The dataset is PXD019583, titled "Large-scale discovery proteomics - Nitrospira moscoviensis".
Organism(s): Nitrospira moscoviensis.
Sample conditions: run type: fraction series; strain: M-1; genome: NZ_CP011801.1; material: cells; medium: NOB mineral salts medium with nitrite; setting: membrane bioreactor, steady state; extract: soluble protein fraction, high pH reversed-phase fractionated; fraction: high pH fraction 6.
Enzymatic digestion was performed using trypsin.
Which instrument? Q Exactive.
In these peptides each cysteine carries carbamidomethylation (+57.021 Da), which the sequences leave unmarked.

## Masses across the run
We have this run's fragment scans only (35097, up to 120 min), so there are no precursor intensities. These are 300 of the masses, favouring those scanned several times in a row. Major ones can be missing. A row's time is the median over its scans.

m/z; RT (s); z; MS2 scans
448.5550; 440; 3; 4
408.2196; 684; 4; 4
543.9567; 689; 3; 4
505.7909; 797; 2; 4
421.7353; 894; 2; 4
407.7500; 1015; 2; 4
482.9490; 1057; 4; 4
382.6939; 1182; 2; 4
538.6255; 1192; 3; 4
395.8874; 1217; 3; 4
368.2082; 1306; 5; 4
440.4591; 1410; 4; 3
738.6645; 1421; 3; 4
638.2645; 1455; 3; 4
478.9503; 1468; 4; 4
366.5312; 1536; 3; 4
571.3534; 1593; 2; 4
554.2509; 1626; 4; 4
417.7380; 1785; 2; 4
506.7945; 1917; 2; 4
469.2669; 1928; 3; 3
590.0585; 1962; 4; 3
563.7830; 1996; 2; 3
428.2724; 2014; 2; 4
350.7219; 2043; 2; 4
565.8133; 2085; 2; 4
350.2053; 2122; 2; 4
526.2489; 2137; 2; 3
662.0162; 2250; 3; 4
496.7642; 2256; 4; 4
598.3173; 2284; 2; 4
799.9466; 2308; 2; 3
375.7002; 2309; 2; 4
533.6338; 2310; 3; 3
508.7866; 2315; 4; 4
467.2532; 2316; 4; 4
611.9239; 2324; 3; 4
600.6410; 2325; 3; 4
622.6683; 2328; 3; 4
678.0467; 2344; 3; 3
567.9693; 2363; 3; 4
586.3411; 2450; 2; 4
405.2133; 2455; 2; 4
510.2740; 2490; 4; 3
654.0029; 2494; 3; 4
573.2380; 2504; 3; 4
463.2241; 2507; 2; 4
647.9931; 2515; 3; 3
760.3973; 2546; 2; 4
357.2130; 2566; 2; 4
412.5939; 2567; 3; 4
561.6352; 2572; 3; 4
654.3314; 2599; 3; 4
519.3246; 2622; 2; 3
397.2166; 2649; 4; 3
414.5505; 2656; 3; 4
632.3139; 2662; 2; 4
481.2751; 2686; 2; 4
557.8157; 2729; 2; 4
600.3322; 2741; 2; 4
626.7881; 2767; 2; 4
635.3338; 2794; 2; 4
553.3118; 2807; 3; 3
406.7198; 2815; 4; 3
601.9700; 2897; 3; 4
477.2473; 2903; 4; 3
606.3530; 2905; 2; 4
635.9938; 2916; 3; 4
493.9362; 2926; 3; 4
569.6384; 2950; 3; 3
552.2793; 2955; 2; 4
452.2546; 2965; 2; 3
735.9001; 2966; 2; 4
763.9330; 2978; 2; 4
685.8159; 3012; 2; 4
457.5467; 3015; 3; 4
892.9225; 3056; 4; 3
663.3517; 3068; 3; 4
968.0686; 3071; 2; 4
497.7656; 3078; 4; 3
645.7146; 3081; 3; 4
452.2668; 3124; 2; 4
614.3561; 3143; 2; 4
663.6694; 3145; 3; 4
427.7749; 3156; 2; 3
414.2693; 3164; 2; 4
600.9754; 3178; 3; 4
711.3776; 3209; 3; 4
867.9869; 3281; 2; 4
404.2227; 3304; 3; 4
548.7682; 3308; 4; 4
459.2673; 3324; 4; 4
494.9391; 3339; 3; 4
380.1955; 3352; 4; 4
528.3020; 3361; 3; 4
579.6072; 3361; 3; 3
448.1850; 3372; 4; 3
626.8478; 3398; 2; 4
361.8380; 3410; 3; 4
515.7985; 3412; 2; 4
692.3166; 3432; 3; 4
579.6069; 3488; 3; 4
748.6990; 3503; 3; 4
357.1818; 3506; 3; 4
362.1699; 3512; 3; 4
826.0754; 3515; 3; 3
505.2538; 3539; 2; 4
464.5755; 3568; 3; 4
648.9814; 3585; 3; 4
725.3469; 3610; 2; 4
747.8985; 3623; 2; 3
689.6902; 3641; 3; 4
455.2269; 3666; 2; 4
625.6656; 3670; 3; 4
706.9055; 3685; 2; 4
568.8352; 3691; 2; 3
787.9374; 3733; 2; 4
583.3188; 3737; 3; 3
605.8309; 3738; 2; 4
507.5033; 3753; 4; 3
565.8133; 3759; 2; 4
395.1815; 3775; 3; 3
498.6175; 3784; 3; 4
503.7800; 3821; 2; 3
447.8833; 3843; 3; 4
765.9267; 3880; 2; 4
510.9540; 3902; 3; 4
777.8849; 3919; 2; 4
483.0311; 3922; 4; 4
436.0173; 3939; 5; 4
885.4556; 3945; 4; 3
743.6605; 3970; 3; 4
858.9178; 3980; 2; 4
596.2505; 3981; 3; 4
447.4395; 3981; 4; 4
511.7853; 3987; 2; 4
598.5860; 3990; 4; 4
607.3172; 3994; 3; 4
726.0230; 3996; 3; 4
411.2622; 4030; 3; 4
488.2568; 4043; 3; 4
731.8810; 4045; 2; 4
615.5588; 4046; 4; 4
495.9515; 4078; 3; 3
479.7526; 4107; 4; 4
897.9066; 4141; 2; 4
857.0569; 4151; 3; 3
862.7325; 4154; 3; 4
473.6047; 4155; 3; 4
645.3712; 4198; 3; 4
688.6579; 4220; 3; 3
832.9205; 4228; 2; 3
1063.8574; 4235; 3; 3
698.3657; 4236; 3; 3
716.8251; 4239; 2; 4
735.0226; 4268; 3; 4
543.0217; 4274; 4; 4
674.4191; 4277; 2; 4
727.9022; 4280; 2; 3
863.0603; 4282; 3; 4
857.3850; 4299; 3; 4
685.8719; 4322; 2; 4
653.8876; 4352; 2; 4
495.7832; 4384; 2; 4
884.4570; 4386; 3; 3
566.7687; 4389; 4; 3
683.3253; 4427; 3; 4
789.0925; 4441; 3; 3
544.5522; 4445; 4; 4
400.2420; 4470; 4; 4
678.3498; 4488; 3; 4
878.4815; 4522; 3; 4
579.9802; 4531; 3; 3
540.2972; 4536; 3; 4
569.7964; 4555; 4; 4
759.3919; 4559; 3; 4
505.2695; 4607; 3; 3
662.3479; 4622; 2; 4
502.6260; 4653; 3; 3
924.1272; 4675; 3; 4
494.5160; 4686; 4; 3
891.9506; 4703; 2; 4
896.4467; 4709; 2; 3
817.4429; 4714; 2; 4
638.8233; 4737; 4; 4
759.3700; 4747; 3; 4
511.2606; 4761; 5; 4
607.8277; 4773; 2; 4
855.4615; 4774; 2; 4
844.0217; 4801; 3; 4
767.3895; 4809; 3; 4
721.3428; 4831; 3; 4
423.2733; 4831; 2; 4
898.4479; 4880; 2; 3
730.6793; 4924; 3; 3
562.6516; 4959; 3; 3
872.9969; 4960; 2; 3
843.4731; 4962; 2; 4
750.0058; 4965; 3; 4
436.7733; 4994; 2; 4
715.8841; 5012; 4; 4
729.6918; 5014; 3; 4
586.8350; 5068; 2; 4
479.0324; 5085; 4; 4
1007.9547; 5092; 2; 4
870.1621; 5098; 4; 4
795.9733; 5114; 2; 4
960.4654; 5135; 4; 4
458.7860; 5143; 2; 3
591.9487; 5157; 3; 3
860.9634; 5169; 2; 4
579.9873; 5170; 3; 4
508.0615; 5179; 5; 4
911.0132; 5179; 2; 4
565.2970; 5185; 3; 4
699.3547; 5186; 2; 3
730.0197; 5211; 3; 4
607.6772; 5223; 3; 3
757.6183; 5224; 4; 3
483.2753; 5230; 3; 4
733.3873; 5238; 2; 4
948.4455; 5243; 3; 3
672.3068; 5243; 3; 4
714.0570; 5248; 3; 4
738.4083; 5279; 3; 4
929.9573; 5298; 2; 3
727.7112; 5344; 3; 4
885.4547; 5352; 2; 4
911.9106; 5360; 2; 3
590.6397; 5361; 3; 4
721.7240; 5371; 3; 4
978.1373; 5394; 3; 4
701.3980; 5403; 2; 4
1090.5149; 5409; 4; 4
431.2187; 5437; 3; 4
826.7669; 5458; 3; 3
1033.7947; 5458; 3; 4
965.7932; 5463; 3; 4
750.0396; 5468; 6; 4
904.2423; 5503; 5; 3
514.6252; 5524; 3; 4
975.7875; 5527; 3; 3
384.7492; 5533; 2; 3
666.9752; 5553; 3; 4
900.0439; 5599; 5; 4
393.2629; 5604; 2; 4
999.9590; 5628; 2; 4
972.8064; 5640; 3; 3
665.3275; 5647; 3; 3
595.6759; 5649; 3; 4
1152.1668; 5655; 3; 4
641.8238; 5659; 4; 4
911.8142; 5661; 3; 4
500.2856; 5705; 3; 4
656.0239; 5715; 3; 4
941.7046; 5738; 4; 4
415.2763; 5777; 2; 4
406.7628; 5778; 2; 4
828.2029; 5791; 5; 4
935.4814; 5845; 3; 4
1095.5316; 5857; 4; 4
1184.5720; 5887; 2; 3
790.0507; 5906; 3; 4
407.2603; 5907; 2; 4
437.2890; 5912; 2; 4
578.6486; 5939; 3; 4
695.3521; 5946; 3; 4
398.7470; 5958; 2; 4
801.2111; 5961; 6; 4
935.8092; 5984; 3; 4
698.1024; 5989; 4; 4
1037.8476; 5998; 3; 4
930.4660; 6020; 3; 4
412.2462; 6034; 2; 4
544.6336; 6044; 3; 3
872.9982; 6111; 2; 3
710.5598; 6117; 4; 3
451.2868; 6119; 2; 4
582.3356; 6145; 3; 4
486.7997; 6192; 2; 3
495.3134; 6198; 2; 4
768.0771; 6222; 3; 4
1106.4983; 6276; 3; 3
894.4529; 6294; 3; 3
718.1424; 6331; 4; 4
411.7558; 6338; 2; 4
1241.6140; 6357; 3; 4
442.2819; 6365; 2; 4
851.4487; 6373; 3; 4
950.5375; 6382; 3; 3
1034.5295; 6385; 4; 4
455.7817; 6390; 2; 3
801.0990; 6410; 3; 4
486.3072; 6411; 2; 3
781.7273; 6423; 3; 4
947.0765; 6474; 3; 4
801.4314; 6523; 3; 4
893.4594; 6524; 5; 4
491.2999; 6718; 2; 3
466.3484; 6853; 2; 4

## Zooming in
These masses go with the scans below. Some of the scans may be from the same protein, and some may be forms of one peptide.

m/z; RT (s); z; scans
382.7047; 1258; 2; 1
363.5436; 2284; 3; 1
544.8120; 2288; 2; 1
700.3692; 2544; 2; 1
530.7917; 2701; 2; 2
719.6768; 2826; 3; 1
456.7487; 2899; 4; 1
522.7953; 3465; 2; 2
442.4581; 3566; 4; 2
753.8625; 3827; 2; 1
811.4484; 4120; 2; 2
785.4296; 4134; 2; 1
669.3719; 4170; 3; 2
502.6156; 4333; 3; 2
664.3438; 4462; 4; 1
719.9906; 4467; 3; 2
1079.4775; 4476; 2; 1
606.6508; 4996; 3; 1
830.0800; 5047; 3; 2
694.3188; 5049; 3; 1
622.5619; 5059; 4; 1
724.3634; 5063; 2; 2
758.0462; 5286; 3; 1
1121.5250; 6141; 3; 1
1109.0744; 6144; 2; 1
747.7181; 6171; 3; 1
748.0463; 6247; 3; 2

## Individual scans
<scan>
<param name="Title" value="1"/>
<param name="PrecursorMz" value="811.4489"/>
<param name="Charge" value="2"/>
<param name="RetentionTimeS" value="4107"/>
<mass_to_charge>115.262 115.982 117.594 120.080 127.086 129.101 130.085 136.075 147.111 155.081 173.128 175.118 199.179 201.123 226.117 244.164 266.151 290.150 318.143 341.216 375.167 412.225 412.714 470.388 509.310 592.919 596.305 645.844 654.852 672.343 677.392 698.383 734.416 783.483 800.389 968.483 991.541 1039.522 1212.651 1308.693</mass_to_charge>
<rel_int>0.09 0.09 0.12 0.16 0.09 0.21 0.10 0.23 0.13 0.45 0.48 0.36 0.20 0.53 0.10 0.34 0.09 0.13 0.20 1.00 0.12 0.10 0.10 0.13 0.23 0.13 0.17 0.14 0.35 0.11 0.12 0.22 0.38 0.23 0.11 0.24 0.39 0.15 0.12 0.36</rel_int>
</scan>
Ranking:
  SLIPGYGSLGPAPAPPK - 0.99
Fragment matches:
y1: 147.111
y2: 244.164
y3: 341.216
y5: 509.310
y7: 677.392
y8: 734.416
y11: 991.541
y14: 1308.693
y14(2+): 654.852
b2: 201.123
y1-H2O: 129.101
y1-NH3: 130.085
y14-H2O(2+): 645.844
a2: 173.128
internal PG-CO: 127.086
internal PG: 155.081
internal GPA: 226.117
internal PAP: 266.151
internal PGY: 318.143
internal PGYG: 375.167
imm. Y: 136.075

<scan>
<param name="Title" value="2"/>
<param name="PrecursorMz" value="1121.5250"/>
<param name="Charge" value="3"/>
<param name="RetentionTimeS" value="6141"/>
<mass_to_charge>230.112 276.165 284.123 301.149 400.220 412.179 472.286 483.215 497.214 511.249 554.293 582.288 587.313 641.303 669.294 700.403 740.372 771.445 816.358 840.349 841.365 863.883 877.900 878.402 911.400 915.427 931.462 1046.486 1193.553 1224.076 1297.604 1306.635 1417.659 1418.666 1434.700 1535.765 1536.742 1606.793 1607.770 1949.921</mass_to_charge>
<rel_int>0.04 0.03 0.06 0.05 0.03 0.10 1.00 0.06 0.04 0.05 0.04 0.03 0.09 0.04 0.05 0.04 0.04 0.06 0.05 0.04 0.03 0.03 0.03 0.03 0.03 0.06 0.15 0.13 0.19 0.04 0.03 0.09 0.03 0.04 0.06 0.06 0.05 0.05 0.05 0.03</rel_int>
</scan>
Ranking:
  VPEGQAWFPDHFSQQATQLFDCAIDPVTR picked at isotope +2 - 0.75
  VPEGQAWFPDHFSQQ(deam)ATQLFDCAIDPVTR picked at isotope +1 - 0.10
  VPEGQAWFPDHFSQ(deam)QATQLFDCAIDPVTR picked at isotope +1 - 0.10
  VPEGQAWFPDHFSQQATQ(deam)LFDCAIDPVTR picked at isotope +1 - 0.05
Either deamidation, or the instrument picked a heavier isotope.
Fragment matches, taking the likeliest candidate:
y2: 276.165
y4: 472.286
y5: 587.313
y6: 700.403
y7: 771.445
y8: 931.462
y9: 1046.486
y10: 1193.553
y11: 1306.635
y12: 1434.700
y13: 1535.765
y14: 1606.793
y17: 1949.921
b5: 511.249
b6: 582.288
b8: 915.427
b15(2+): 877.900
y12-NH3: 1417.659
a6: 554.293
internal TQ: 230.112
internal PEG: 284.123
internal QAT: 301.149
internal PEGQ: 412.179
internal PEGQA: 483.215
internal FPDH: 497.214
internal PEGQAW: 669.294
b15(2+)+i: 878.402
y12-NH3+i: 1418.666

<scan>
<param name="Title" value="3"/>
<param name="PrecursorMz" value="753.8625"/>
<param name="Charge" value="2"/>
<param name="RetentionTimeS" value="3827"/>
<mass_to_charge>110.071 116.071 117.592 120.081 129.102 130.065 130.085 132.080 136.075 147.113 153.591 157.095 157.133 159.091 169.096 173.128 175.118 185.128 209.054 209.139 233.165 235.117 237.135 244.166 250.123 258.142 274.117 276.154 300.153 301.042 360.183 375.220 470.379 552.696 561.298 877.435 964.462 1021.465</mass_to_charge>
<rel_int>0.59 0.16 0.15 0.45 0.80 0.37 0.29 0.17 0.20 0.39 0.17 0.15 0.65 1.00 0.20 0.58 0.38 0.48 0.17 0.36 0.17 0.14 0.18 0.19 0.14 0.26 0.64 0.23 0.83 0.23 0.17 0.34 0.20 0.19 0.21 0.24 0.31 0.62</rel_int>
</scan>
Ranking:
  LADWGSAGSTWVEK - 0.99
Fragment matches:
y1: 147.113
y2: 276.154
y3: 375.220
y4: 561.298
y8: 877.435
y9: 964.462
b2: 185.128
b3: 300.153
y1-H2O: 129.102
y1-NH3: 130.085
y2-H2O: 258.142
a2: 157.133
imm. W: 159.091

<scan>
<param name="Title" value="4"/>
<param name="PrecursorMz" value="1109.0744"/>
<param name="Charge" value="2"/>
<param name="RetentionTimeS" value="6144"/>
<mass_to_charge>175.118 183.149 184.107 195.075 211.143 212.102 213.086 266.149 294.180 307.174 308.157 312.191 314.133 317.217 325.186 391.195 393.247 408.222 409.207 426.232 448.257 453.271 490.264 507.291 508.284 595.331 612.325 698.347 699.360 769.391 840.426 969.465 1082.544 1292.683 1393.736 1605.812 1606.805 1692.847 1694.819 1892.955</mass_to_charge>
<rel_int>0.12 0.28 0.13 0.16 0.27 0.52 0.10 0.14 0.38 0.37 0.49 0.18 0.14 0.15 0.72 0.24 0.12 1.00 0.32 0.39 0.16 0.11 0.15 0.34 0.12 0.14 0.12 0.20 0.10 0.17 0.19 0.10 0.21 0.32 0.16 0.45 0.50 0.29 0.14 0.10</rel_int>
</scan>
Ranking:
  NPLTVSPDTPILEAASYMGLK - 0.99
Fragment matches:
y3: 317.217
y4: 448.257
y6: 698.347
y7: 769.391
y8: 840.426
y9: 969.465
y10: 1082.544
y12: 1292.683
y13: 1393.736
y15: 1605.812
y16: 1692.847
y18: 1892.955
b2: 212.102
b3: 325.186
b4: 426.232
b6: 612.325
b16: 1606.805
b2-NH3: 195.075
b3-H2O: 307.174
b3-NH3: 308.157
b4-H2O: 408.222
b4-NH3: 409.207
b5-H2O: 507.291
a2: 184.107
internal PL-CO: 183.149
internal PL: 211.143
internal PD: 213.086
internal PLT-H2O: 294.180
internal PLT: 312.191
internal PDT: 314.133
internal PILE: 453.271

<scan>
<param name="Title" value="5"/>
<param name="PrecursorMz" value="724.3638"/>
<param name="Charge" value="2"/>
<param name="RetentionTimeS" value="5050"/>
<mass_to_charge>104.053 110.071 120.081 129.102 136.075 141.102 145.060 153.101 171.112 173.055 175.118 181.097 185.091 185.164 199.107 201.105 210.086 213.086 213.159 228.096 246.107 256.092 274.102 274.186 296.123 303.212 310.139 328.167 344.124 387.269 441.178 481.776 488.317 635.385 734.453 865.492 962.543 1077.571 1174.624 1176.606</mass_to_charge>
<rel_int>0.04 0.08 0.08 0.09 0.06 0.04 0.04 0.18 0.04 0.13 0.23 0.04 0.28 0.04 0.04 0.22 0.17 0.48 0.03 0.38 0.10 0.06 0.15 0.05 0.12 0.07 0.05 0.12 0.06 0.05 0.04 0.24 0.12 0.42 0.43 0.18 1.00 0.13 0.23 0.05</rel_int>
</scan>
Ranking:
  DGTPDPMVFTLVR - 0.99
Fragment matches:
y1: 175.118
y2: 274.186
y3: 387.269
y4: 488.317
y5: 635.385
y6: 734.453
y7: 865.492
y8: 962.543
y8(2+): 481.776
y9: 1077.571
y10: 1174.624
b2: 173.055
b3: 274.102
b3-H2O: 256.092
a2: 145.060
a3: 246.107
internal TP-CO: 171.112
internal TP-H2O: 181.097
internal PD-CO: 185.091
internal LV-CO: 185.164
internal TP: 199.107
internal PD: 213.086
internal LV: 213.159
internal PDP: 310.139
internal PMV: 328.167
internal DPM: 344.124
internal PDPM: 441.178
imm. M: 104.053
imm. F: 120.081

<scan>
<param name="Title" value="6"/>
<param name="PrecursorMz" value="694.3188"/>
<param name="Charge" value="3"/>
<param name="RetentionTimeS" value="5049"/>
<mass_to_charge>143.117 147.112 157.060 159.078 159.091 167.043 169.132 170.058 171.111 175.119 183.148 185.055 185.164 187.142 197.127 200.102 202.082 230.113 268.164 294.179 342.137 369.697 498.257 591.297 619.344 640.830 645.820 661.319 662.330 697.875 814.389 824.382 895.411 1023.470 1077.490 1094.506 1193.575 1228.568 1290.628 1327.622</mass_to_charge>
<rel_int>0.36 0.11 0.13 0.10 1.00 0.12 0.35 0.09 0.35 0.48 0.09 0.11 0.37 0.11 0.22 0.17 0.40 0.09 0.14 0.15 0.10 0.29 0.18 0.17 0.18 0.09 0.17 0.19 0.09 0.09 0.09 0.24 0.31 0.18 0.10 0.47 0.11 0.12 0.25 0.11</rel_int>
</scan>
Ranking:
  SNWTWDPVAQAYYWHR picked at isotope +1 - 0.99
Fragment matches:
y1: 175.119
y3: 498.257
y4: 661.319
y5: 824.382
y6: 895.411
y7: 1023.470
y8: 1094.506
y9: 1193.575
y10: 1290.628
y10(2+): 645.820
b2: 202.082
y8-NH3: 1077.490
b2-NH3: 185.055
internal VA-CO: 143.117
internal PV-CO: 169.132
internal VA: 171.111
internal PV: 197.127
internal AQ: 200.102
internal PVA: 268.164
imm. W: 159.091

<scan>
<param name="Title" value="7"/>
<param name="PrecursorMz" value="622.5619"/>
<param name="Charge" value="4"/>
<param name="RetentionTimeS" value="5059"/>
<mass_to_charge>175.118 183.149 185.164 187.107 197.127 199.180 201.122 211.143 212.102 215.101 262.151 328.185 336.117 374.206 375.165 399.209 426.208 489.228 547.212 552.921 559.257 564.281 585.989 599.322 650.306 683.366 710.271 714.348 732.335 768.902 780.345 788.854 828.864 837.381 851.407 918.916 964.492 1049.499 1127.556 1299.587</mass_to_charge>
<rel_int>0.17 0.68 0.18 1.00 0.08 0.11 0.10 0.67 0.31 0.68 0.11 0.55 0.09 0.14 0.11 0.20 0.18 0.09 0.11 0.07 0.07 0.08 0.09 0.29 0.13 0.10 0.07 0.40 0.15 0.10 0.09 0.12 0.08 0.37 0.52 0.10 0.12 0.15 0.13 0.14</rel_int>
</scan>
Ranking:
  DVLLPLYPNYGDYIHDTVHSR - 0.99
Fragment matches:
y1: 175.118
y2: 262.151
y3: 399.209
y5: 599.322
y6: 714.348
y7: 851.407
y7(2+): 426.208
y8: 964.492
y9: 1127.556
y9(2+): 564.281
y11: 1299.587
y11(2+): 650.306
y13(2+): 788.854
y14(2+): 837.381
y15(2+): 918.916
b2: 215.101
b3: 328.185
y13-NH3(2+): 780.345
y14-NH3(2+): 828.864
a2: 187.107
internal LP-CO: 183.149
internal TV: 201.122
internal LP: 211.143
internal PN: 212.102
internal YGD: 336.117
internal PLY: 374.206
internal YPN: 375.165
internal PNYGD: 547.212
internal PNYGDY: 710.271

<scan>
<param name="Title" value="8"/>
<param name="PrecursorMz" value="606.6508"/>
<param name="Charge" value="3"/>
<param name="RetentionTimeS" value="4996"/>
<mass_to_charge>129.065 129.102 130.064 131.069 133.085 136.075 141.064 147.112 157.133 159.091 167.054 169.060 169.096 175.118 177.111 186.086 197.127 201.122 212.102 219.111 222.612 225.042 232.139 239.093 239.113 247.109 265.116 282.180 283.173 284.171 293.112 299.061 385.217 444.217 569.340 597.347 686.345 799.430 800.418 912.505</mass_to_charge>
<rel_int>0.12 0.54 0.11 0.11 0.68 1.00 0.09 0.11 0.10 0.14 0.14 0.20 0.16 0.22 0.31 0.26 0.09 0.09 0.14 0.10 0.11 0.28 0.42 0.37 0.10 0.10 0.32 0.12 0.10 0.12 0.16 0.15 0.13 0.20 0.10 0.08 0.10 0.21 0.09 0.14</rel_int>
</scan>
Ranking:
  YEFANPALLTEALTHK - 0.99
Fragment matches:
y1: 147.112
y2: 284.171
y3: 385.217
y5: 569.340
y7: 799.430
y8: 912.505
y11(2+): 597.347
b2: 293.112
y1-H2O: 129.102
a2: 265.116
internal PAL: 282.180
imm. Y: 136.075

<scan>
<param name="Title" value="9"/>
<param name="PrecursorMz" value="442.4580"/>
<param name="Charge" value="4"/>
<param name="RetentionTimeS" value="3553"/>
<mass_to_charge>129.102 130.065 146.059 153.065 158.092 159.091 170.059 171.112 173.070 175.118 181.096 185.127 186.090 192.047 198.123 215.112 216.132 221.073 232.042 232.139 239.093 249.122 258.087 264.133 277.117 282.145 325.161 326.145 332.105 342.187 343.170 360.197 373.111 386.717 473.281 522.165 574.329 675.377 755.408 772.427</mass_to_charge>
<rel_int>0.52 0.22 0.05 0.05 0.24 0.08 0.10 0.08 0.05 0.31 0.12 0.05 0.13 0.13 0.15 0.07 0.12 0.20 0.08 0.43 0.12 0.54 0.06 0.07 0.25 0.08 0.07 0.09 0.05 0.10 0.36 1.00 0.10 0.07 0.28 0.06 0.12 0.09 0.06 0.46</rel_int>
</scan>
Ranking:
  ADRELDAM(ox)KLSCEGR - 0.90
Fragment matches:
y1: 175.118
y2: 232.139
y3(2+): 181.096
b3: 343.170
y1-NH3: 158.092
y2-NH3: 215.112
b3-H2O: 325.161
b3-NH3: 326.145

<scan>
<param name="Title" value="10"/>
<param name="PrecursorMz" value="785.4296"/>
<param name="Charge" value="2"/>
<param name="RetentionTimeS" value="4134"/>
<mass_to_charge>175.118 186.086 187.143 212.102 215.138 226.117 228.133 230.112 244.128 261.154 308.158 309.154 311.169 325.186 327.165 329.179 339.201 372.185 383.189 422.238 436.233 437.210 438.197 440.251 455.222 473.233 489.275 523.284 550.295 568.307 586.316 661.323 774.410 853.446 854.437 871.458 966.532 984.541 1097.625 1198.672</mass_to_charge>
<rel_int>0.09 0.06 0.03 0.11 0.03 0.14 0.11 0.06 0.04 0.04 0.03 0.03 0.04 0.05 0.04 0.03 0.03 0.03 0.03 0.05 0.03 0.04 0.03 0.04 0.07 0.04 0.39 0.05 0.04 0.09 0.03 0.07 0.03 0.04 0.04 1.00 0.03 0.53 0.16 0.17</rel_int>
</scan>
Ranking:
  GSVQTILPLGDGSGLR - 0.99
Fragment matches:
y1: 175.118
y5: 489.275
y7: 661.323
y8: 774.410
y9: 871.458
y9(2+): 436.233
y10: 984.541
y11: 1097.625
y12: 1198.672
b3: 244.128
b4: 372.185
b5: 473.233
b6: 586.316
y9-H2O: 853.446
y9-NH3: 854.437
y10-H2O: 966.532
b3-H2O: 226.117
b5-H2O: 455.222
b6-H2O: 568.307
internal TI-CO: 187.143
internal QT-H2O: 212.102
internal TI: 215.138
internal VQ: 228.133
internal QT: 230.112
internal VQT-H2O: 311.169
internal VQT: 329.179
internal PLGD: 383.189

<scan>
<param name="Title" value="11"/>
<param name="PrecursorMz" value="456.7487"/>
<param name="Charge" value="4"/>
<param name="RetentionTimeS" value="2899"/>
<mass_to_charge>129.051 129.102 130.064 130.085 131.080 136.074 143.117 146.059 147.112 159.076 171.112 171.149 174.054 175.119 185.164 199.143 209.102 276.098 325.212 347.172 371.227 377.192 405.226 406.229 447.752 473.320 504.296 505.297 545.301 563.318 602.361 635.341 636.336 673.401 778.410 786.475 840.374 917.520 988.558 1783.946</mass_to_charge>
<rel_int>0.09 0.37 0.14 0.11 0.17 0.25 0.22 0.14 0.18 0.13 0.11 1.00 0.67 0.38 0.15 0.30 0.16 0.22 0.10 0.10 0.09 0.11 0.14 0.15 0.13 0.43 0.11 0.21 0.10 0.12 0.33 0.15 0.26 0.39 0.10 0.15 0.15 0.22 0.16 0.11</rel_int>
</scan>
Ranking:
  VVASDLNHAMLAEGLRK - 0.99
Fragment matches:
y1: 147.112
y4: 473.320
y5: 602.361
y6: 673.401
y7: 786.475
y8: 917.520
y9: 988.558
y10(2+): 563.318
b2: 199.143
y1-H2O: 129.102
y1-NH3: 130.085
a2: 171.149

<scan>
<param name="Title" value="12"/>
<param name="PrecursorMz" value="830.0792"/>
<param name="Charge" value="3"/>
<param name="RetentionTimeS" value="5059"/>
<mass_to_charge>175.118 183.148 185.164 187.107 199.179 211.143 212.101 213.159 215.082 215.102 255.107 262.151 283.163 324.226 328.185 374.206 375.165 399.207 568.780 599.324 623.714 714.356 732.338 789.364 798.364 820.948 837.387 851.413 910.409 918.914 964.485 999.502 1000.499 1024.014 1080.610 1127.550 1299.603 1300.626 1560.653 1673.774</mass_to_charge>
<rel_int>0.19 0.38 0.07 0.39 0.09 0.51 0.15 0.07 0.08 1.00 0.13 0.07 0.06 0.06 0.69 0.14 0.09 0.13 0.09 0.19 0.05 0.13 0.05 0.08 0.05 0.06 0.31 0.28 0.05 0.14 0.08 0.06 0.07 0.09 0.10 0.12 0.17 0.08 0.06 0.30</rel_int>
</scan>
Ranking:
  DVLLPLYPNYGDYIHDTVHSR picked at isotope +1 - 0.99
Fragment matches:
y1: 175.118
y2: 262.151
y3: 399.207
y5: 599.324
y6: 714.356
y7: 851.413
y8: 964.485
y9: 1127.550
y11: 1299.603
y14: 1673.774
y14(2+): 837.387
y15(2+): 918.914
b2: 215.102
b3: 328.185
y15-NH3(2+): 910.409
a2: 187.107
internal LP-CO: 183.148
internal VL-CO: 185.164
internal LP: 211.143
internal PN: 212.101
internal VL: 213.159
internal LLP: 324.226
internal PLY: 374.206
internal YPN: 375.165

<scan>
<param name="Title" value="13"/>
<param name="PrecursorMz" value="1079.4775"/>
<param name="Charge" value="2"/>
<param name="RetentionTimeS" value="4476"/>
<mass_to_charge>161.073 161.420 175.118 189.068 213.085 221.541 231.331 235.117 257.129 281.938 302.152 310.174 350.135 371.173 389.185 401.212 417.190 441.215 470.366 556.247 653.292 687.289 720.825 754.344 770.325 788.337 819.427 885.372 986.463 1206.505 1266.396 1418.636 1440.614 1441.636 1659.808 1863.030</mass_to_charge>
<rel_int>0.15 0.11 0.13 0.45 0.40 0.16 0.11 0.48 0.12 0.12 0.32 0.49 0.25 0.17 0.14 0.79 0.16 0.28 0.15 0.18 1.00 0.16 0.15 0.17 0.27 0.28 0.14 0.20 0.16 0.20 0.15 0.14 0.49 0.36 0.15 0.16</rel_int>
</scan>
Ranking:
  GMLSTLDPHSAYMTPDMYK - 0.99
Fragment matches:
y2: 310.174
y3: 441.215
y4: 556.247
y5: 653.292
y6: 754.344
y7: 885.372
y10: 1206.505
y12: 1440.614
y12(2+): 720.825
b2: 189.068
b3: 302.152
b4: 389.185
b4-H2O: 371.173
a2: 161.073
internal DP: 213.085
internal PH: 235.117
internal PHSAYM: 687.289

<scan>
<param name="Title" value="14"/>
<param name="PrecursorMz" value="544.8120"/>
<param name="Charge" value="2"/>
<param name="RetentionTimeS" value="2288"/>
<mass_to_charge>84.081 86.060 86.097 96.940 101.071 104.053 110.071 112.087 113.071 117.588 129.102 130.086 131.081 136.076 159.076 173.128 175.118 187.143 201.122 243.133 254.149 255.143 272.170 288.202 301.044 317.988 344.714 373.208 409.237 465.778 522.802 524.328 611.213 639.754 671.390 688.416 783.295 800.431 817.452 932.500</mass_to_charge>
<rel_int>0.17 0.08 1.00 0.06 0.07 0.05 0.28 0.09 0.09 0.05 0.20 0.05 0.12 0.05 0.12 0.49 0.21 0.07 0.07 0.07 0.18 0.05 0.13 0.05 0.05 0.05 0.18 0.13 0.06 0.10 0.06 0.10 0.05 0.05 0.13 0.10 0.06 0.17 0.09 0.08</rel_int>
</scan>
Ranking:
  GTIEFLRPR - 0.99
Fragment matches:
y1: 175.118
y2: 272.170
y5: 688.416
y5(2+): 344.714
y7(2+): 465.778
b2: 159.076
b7: 817.452
y2-NH3: 255.143
y4-NH3: 524.328
y5-NH3: 671.390
b3-H2O: 254.149
b7-NH3: 800.431
a2: 131.081
internal IE: 243.133
imm. L/I: 86.097
imm. R-NH3: 112.087

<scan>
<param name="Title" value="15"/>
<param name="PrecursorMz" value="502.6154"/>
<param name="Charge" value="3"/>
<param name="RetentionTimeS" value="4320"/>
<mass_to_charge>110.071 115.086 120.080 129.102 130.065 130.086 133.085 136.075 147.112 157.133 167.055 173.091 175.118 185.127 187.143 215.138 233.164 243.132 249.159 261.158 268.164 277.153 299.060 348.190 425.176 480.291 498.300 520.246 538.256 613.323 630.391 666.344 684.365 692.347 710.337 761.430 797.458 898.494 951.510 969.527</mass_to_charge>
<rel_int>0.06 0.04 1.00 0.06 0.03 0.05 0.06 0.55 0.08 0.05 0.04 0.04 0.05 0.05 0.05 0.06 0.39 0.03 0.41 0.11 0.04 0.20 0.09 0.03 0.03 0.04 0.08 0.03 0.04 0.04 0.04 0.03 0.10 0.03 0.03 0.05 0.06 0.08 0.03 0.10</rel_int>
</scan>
Ranking:
  FLYLATLADHTIK - 0.99
Fragment matches:
y1: 147.112
y4: 498.300
y5: 613.323
y6: 684.365
y8: 898.494
y9: 969.527
b2: 261.158
y1-H2O: 129.102
y1-NH3: 130.086
y4-H2O: 480.291
y9-H2O: 951.510
a2: 233.164
internal LA-CO: 157.133
internal AT: 173.091
internal LA: 185.127
internal TL-CO: 187.143
internal TL: 215.138
internal LY-CO: 249.159
internal LY: 277.153
internal YLA: 348.190
internal ADHT: 425.176
imm. H: 110.071
imm. F: 120.080
imm. Y: 136.075

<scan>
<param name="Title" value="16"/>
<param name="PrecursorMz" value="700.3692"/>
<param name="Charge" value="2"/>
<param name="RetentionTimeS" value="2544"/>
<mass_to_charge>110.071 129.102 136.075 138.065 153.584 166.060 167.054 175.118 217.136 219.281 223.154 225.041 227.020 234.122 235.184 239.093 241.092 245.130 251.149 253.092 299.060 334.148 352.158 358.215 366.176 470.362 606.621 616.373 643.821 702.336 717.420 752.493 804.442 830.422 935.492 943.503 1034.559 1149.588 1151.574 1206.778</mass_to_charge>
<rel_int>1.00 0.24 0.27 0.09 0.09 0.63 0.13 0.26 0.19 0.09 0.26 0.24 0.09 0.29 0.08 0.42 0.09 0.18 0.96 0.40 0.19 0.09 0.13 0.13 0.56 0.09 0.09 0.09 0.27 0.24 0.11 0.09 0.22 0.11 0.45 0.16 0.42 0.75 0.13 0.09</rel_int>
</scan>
Ranking:
  IHDVMSTGVLTAR - 0.99
Fragment matches:
y1: 175.118
y6: 616.373
y7: 717.420
y8: 804.442
y9: 935.492
y10: 1034.559
y11: 1149.588
y12(2+): 643.821
b2: 251.149
b3: 366.176
a2: 223.154
internal HD: 253.092
internal HDV: 352.158
imm. H: 110.071

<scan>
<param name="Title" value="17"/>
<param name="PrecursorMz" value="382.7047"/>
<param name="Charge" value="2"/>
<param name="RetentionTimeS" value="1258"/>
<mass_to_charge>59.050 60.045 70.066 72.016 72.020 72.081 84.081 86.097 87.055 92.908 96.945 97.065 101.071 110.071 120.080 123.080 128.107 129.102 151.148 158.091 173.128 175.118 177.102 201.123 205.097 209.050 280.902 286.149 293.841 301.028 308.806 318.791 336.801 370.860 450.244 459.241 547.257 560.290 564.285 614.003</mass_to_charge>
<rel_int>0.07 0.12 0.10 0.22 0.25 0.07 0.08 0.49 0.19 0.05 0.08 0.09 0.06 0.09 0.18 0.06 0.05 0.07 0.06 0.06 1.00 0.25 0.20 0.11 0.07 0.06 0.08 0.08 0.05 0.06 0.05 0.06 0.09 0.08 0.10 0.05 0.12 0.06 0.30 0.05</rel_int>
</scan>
Ranking: no confident match

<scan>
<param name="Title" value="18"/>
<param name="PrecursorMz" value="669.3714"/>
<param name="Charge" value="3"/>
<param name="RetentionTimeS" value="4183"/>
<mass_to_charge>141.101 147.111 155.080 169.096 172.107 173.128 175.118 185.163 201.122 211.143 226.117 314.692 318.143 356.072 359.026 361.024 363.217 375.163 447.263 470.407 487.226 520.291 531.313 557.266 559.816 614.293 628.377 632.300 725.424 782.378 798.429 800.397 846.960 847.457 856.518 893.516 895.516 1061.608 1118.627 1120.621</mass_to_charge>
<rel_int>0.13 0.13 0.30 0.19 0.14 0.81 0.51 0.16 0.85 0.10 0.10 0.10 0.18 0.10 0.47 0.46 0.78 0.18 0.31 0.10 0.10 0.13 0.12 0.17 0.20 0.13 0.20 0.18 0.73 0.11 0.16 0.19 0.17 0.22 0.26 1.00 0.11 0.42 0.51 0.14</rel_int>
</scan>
Compared with scan 1, the neutral mass is about 384.21 Da heavier. Shared peaks include that scan's b2. Moved by the same mass: that scan's y2 to 628.377 (y5 here), y3 to 725.424 (y6 here), y5 to 893.516 (y8 here), y7 to 1061.608 (y10 here), y8 to 1118.627 (y11 here).
Ranking:
  SLIPGYGSLGPAPAPPKIDR - 0.90
Fragment matches:
y1: 175.118
y5: 628.377
y5(2+): 314.692
y6: 725.424
y6(2+): 363.217
y8: 893.516
y8(2+): 447.263
y10: 1061.608
y10(2+): 531.313
y11: 1118.627
y11(2+): 559.816
y16(2+): 798.429
y17(2+): 846.960
b2: 201.122
a2: 173.128
internal PA-CO: 141.101
internal PG: 155.080
internal PA: 169.096
internal IP: 211.143
internal GPA: 226.117
internal PGY: 318.143
internal PGYG: 375.163
y17(2+)+i: 847.457

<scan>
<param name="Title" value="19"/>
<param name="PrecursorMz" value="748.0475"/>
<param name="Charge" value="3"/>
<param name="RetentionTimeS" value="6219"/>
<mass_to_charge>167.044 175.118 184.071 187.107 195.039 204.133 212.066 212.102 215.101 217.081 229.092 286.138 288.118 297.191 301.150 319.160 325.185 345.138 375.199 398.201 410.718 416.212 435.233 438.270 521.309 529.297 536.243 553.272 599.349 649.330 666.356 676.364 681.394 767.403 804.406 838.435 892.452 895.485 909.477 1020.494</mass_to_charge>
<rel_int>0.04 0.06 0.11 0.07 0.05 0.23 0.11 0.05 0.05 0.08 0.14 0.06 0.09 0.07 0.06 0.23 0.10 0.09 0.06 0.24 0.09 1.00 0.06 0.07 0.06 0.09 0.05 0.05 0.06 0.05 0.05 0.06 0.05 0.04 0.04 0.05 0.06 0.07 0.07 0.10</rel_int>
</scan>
Ranking:
  NNPGGLLTAAVDVSEQFLPN(deam)GK - 0.99
Fragment matches:
y2: 204.133
y3: 319.160
y4: 416.212
y5: 529.297
y6: 676.364
y9: 1020.494
b2: 229.092
b6: 553.272
b7: 666.356
b8: 767.403
b9: 838.435
b10: 909.477
y2-NH3: 187.107
y3-H2O: 301.150
y4-H2O: 398.201
b2-NH3: 212.066
b6-NH3: 536.243
b7-NH3: 649.330
b10-NH3: 892.452
internal NP: 212.102
internal VD: 215.101
internal SE: 217.081
internal AVD: 286.138
internal PGGL: 325.185
internal SEQ: 345.138
internal PGGLL: 438.270

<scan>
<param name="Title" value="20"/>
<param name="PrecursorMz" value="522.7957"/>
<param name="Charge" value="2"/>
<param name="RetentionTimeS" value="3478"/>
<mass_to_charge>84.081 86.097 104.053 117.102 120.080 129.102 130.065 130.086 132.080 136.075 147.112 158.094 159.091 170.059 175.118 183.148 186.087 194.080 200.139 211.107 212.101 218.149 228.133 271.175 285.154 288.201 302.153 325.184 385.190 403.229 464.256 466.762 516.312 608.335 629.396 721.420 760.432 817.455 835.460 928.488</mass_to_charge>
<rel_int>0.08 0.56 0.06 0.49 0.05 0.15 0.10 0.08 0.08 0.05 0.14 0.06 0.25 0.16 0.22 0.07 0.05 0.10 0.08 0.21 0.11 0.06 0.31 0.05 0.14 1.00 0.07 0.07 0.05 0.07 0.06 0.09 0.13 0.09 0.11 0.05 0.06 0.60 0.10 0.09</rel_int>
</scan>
Ranking:
  VQGMILDLR - 0.99
Fragment matches:
y1: 175.118
y2: 288.201
y3: 403.229
y4: 516.312
y5: 629.396
y6: 760.432
y7: 817.455
b2: 228.133
b3: 285.154
y1-NH3: 158.094
y2-NH3: 271.175
y8-NH3: 928.488
y8-H2O(2+): 464.256
b2-NH3: 211.107
a2: 200.139
internal QG: 186.087
internal GMI: 302.153
imm. L/I: 86.097
imm. M: 104.053

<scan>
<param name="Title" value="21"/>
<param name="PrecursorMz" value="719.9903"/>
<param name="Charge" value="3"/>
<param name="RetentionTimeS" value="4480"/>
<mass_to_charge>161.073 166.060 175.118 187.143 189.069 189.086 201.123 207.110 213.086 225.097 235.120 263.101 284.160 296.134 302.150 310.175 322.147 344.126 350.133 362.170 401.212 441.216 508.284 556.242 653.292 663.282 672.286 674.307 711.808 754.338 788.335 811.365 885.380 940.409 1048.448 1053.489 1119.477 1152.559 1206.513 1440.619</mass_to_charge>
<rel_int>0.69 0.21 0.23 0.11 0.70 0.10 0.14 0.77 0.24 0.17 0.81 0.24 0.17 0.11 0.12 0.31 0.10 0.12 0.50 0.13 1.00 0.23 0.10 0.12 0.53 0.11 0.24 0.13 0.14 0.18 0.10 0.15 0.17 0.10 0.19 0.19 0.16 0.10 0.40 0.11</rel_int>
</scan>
Same neutral mass as scan 13, in a different charge state and at about the same time. Recurring here: that scan's y2, y3, y4, y5, y6, y7, y10 and y12.
Ranking:
  GMLSTLDPHSAYMTPDMYK - 0.99
Fragment matches:
y2: 310.175
y3: 441.216
y4: 556.242
y5: 653.292
y6: 754.338
y7: 885.380
y8: 1048.448
y9: 1119.477
y10: 1206.513
y11(2+): 672.286
y12: 1440.619
b2: 189.069
b3: 302.150
y11-H2O(2+): 663.282
y12-H2O(2+): 711.808
a2: 161.073
internal ST: 189.086
internal LS: 201.123
internal DP: 213.086
internal HS: 225.097
internal PH: 235.120
internal HSA: 296.134
internal PHS: 322.147
internal PDM: 344.126
Looks chimeric with: SFDFVIASHVLEHSADPER, 3+, precursor 719.35. Ions: y1 175.118, b3 350.133, y3 401.212, y6 674.307, y7 811.365, y8 940.409, y9 1053.489, y10 1152.559

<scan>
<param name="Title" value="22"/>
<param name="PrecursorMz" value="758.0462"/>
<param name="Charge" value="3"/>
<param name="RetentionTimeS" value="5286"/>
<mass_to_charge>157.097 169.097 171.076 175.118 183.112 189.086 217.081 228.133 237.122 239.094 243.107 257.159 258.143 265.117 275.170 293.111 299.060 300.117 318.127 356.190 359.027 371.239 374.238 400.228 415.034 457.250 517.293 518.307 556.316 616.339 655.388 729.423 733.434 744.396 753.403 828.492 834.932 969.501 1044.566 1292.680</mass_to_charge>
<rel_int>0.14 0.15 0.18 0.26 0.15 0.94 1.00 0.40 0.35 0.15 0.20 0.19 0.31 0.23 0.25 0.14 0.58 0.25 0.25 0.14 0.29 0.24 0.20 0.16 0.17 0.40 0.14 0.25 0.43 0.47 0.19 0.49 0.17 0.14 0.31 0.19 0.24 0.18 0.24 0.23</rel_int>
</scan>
Ranking:
  SETYEELKTFSEVLNQVQK - 0.99
Fragment matches:
y2: 275.170
y3: 374.238
y5: 616.339
y6: 729.423
y7: 828.492
y9: 1044.566
y11: 1292.680
b2: 217.081
b3: 318.127
y2-H2O: 257.159
y2-NH3: 258.143
y16-NH3(2+): 969.501
b3-H2O: 300.117
a2: 189.086
internal LN: 228.133
internal TY-CO: 237.122
internal NQ: 243.107
internal TY: 265.117
internal YE: 293.111
internal LNQ: 356.190

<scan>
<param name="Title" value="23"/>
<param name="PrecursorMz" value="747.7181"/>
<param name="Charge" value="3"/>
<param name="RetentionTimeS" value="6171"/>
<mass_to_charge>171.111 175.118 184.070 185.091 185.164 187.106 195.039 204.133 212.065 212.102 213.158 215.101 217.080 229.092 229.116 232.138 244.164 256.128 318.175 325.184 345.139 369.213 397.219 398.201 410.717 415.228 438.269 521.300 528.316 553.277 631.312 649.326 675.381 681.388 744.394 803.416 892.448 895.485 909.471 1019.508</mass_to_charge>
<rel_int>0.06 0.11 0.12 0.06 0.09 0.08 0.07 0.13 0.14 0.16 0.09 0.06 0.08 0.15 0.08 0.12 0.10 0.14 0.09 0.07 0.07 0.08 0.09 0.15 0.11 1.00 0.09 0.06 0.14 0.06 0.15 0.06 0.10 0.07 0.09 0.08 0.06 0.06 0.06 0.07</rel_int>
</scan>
Relative to scan 19, the neutral mass is about 0.99 Da lighter. The peaks in common include scan 19's b2, b6, b10 and y2. Moved by the same mass: that scan's y3 to 318.175, y4 to 415.228, y5 to 528.316, y6 to 675.381, y9 to 1019.508.
Ranking:
  NNPGGLLTAAVDVSEQFLPNGK - 0.90
Fragment matches:
y2: 204.133
y3: 318.175
y4: 415.228
y5: 528.316
y6: 675.381
y9: 1019.508
b2: 229.092
b6: 553.277
b10: 909.471
y2-NH3: 187.106
y4-H2O: 397.219
y4-NH3: 398.201
b2-NH3: 212.065
b7-NH3: 649.326
b10-NH3: 892.448
internal GL: 171.111
internal NP: 212.102
internal VD: 215.101
internal SE: 217.080
internal LPN: 325.184
internal SEQ: 345.139
internal PGGLL: 438.269

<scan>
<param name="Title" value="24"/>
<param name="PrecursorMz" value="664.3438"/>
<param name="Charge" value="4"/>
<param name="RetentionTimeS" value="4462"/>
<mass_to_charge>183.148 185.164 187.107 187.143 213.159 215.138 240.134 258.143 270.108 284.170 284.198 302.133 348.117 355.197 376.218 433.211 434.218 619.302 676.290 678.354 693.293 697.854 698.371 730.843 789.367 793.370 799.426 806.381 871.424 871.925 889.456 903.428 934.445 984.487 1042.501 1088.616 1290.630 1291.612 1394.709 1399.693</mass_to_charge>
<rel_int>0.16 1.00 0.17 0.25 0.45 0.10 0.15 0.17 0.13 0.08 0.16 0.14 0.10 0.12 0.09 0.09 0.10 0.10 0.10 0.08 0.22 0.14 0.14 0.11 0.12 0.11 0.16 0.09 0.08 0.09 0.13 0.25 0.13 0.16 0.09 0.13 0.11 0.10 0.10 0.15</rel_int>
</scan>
Ranking:
  ADSPHSIKYEFANPALLTEALTHK picked at isotope +1 - 0.60
Fragment matches:
y2: 284.170
y6: 698.371
y7: 799.426
b13(2+): 730.843
b16(2+): 871.424
b16(2+)+i: 871.925

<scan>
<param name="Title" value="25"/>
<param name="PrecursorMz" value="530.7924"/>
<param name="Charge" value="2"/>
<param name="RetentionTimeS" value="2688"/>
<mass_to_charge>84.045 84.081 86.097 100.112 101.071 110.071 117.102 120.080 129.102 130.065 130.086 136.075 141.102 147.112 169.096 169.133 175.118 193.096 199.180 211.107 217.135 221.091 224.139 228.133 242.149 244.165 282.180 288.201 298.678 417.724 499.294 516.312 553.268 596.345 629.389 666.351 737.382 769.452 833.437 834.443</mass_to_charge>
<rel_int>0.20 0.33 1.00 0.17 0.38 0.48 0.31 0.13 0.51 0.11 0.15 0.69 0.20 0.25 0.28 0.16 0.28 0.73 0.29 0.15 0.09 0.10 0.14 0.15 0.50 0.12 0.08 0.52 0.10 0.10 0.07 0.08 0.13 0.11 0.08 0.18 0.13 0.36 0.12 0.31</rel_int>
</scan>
Relative to scan 20, this peptide measures about 15.99 Da heavier. Shared peaks include scan 20's b2, y1, y2, y4 and y5.
Ranking:
  VQGM(ox)ILDLR - 0.99
Fragment matches:
y1: 175.118
y2: 288.201
y4: 516.312
y5: 629.389
b2: 228.133
y7-CH4SO: 769.452
b2-NH3: 211.107
imm. Q-NH3: 84.045
imm. L/I: 86.097
imm. Q: 101.071

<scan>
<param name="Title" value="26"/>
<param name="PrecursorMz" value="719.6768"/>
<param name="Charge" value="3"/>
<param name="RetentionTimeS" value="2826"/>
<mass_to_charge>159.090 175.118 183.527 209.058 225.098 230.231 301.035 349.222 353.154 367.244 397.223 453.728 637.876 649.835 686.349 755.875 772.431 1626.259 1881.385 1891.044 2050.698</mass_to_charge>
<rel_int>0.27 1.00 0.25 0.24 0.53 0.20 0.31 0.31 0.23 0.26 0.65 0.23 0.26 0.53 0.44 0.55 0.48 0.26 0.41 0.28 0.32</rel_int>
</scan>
Ranking:
  FFSHQPDLNYDHPDLRR - 0.90
Fragment matches:
y1: 175.118
y6(2+): 397.223
y10(2+): 649.835
y12(2+): 755.875
internal SHQ: 353.154

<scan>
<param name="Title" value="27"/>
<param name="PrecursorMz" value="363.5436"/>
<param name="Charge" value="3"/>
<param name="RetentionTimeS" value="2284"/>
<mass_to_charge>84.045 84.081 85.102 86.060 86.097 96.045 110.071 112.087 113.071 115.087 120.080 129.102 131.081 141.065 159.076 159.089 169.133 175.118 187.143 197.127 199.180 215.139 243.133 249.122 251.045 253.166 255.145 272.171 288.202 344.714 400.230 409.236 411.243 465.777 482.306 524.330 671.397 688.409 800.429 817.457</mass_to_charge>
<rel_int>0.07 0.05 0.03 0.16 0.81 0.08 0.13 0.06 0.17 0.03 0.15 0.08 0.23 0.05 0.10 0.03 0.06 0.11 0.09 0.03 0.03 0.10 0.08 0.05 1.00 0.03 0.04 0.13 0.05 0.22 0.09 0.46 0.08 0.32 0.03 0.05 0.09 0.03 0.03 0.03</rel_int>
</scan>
The same neutral mass as scan 14, at another charge and at about the same time. Shared peaks include scan 14's b2, b7, y1, y2, y5(2+) and y7(2+).
Ranking:
  GTIEFLRPR - 0.99
Fragment matches:
y1: 175.118
y2: 272.171
y5(2+): 344.714
y7(2+): 465.777
b2: 159.076
b7: 817.457
b7(2+): 409.236
y2-NH3: 255.145
y3-NH3: 411.243
y4-NH3: 524.330
y5-NH3: 671.397
b2-H2O: 141.065
b7-NH3: 800.429
b7-H2O(2+): 400.230
a2: 131.081
internal TI-CO: 187.143
internal TI-H2O: 197.127
internal TI: 215.139
internal IE: 243.133
imm. E-H2O: 84.045
imm. L/I: 86.097
imm. R-NH3: 112.087
imm. F: 120.080

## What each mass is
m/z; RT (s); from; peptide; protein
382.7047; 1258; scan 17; unassigned; -
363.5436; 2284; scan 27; GTIEFLRPR; treS
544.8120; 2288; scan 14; GTIEFLRPR; treS
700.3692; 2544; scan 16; IHDVMSTGVLTAR; CBS domain-containing protein (A0A0K2GAE2)
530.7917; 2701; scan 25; VQGM(ox)ILDLR; ctpA
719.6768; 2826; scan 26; FFSHQPDLNYDHPDLRR; treS
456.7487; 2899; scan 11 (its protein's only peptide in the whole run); VVASDLNHAMLAEGLRK; ubiE (rests on one peptide)
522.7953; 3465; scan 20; VQGMILDLR; ctpA
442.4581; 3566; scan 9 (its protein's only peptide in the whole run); ADRELDAM(ox)KLSCEGR; ureF (rests on one peptide)
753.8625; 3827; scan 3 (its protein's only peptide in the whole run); LADWGSAGSTWVEK; nuoL (rests on one peptide)
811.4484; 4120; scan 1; SLIPGYGSLGPAPAPPK; nuoG
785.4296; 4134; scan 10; GSVQTILPLGDGSGLR; ctpA
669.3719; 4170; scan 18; SLIPGYGSLGPAPAPPKIDR; nuoG
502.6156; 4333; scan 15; FLYLATLADHTIK; Gamma-glutamylcyclotransferase (A0A0K2GB37)
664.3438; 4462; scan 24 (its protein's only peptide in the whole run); ADSPHSIKYEFANPALLTEALTHK picked at isotope +1 (uncertain); rnc, if the peptide is right (rests on one peptide)
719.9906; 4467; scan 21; GMLSTLDPHSAYMTPDMYK; ctpA
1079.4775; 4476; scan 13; GMLSTLDPHSAYMTPDMYK; ctpA
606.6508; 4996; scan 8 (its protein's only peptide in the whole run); YEFANPALLTEALTHK; rnc (rests on one peptide)
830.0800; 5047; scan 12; DVLLPLYPNYGDYIHDTVHSR picked at isotope +1; CBS domain-containing protein (A0A0K2GAE2)
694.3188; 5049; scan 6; SNWTWDPVAQAYYWHR picked at isotope +1; treS
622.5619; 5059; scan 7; DVLLPLYPNYGDYIHDTVHSR; CBS domain-containing protein (A0A0K2GAE2)
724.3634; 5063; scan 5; DGTPDPMVFTLVR; ctpA
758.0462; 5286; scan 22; SETYEELKTFSEVLNQVQK; ctpA
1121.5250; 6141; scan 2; VPEGQAWFPDHFSQQATQLFDCAIDPVTR picked at isotope +2 (uncertain); nuoG
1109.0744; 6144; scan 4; NPLTVSPDTPILEAASYMGLK; CBS domain-containing protein (A0A0K2GAE2)
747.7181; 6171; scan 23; NNPGGLLTAAVDVSEQFLPNGK; ctpA
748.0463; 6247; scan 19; NNPGGLLTAAVDVSEQFLPN(deam)GK; ctpA

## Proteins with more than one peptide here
- Scans 1, 2 and 18: 3 peptides of NADH-quinone oxidoreductase (nuoG, A0A0K2G7Z6). These scans cover residues 726-745 and 844-872 of its 887 residues.
- Scans 4, 7, 12 and 16: 3 peptides of CBS domain-containing protein (NITMOv2_1481, A0A0K2GAE2). These scans cover residues 3-15, 52-72 and 96-116 of its 150 residues.
- Scans 5, 10, 13, 19, 20, 21, 22, 23 and 25: 6 peptides of Carboxy-terminal-processing protease (ctpA, A0A0K2GG72). These scans cover residues 37-55, 73-91, 172-184, 228-258 and 322-337 of its 442 residues.
- Scans 6, 14, 26 and 27: 3 peptides of maltose alpha-D-glucosyltransferase (treS, A0A0K2GH45). These scans cover residues 151-183 and 462-470 of its 559 residues.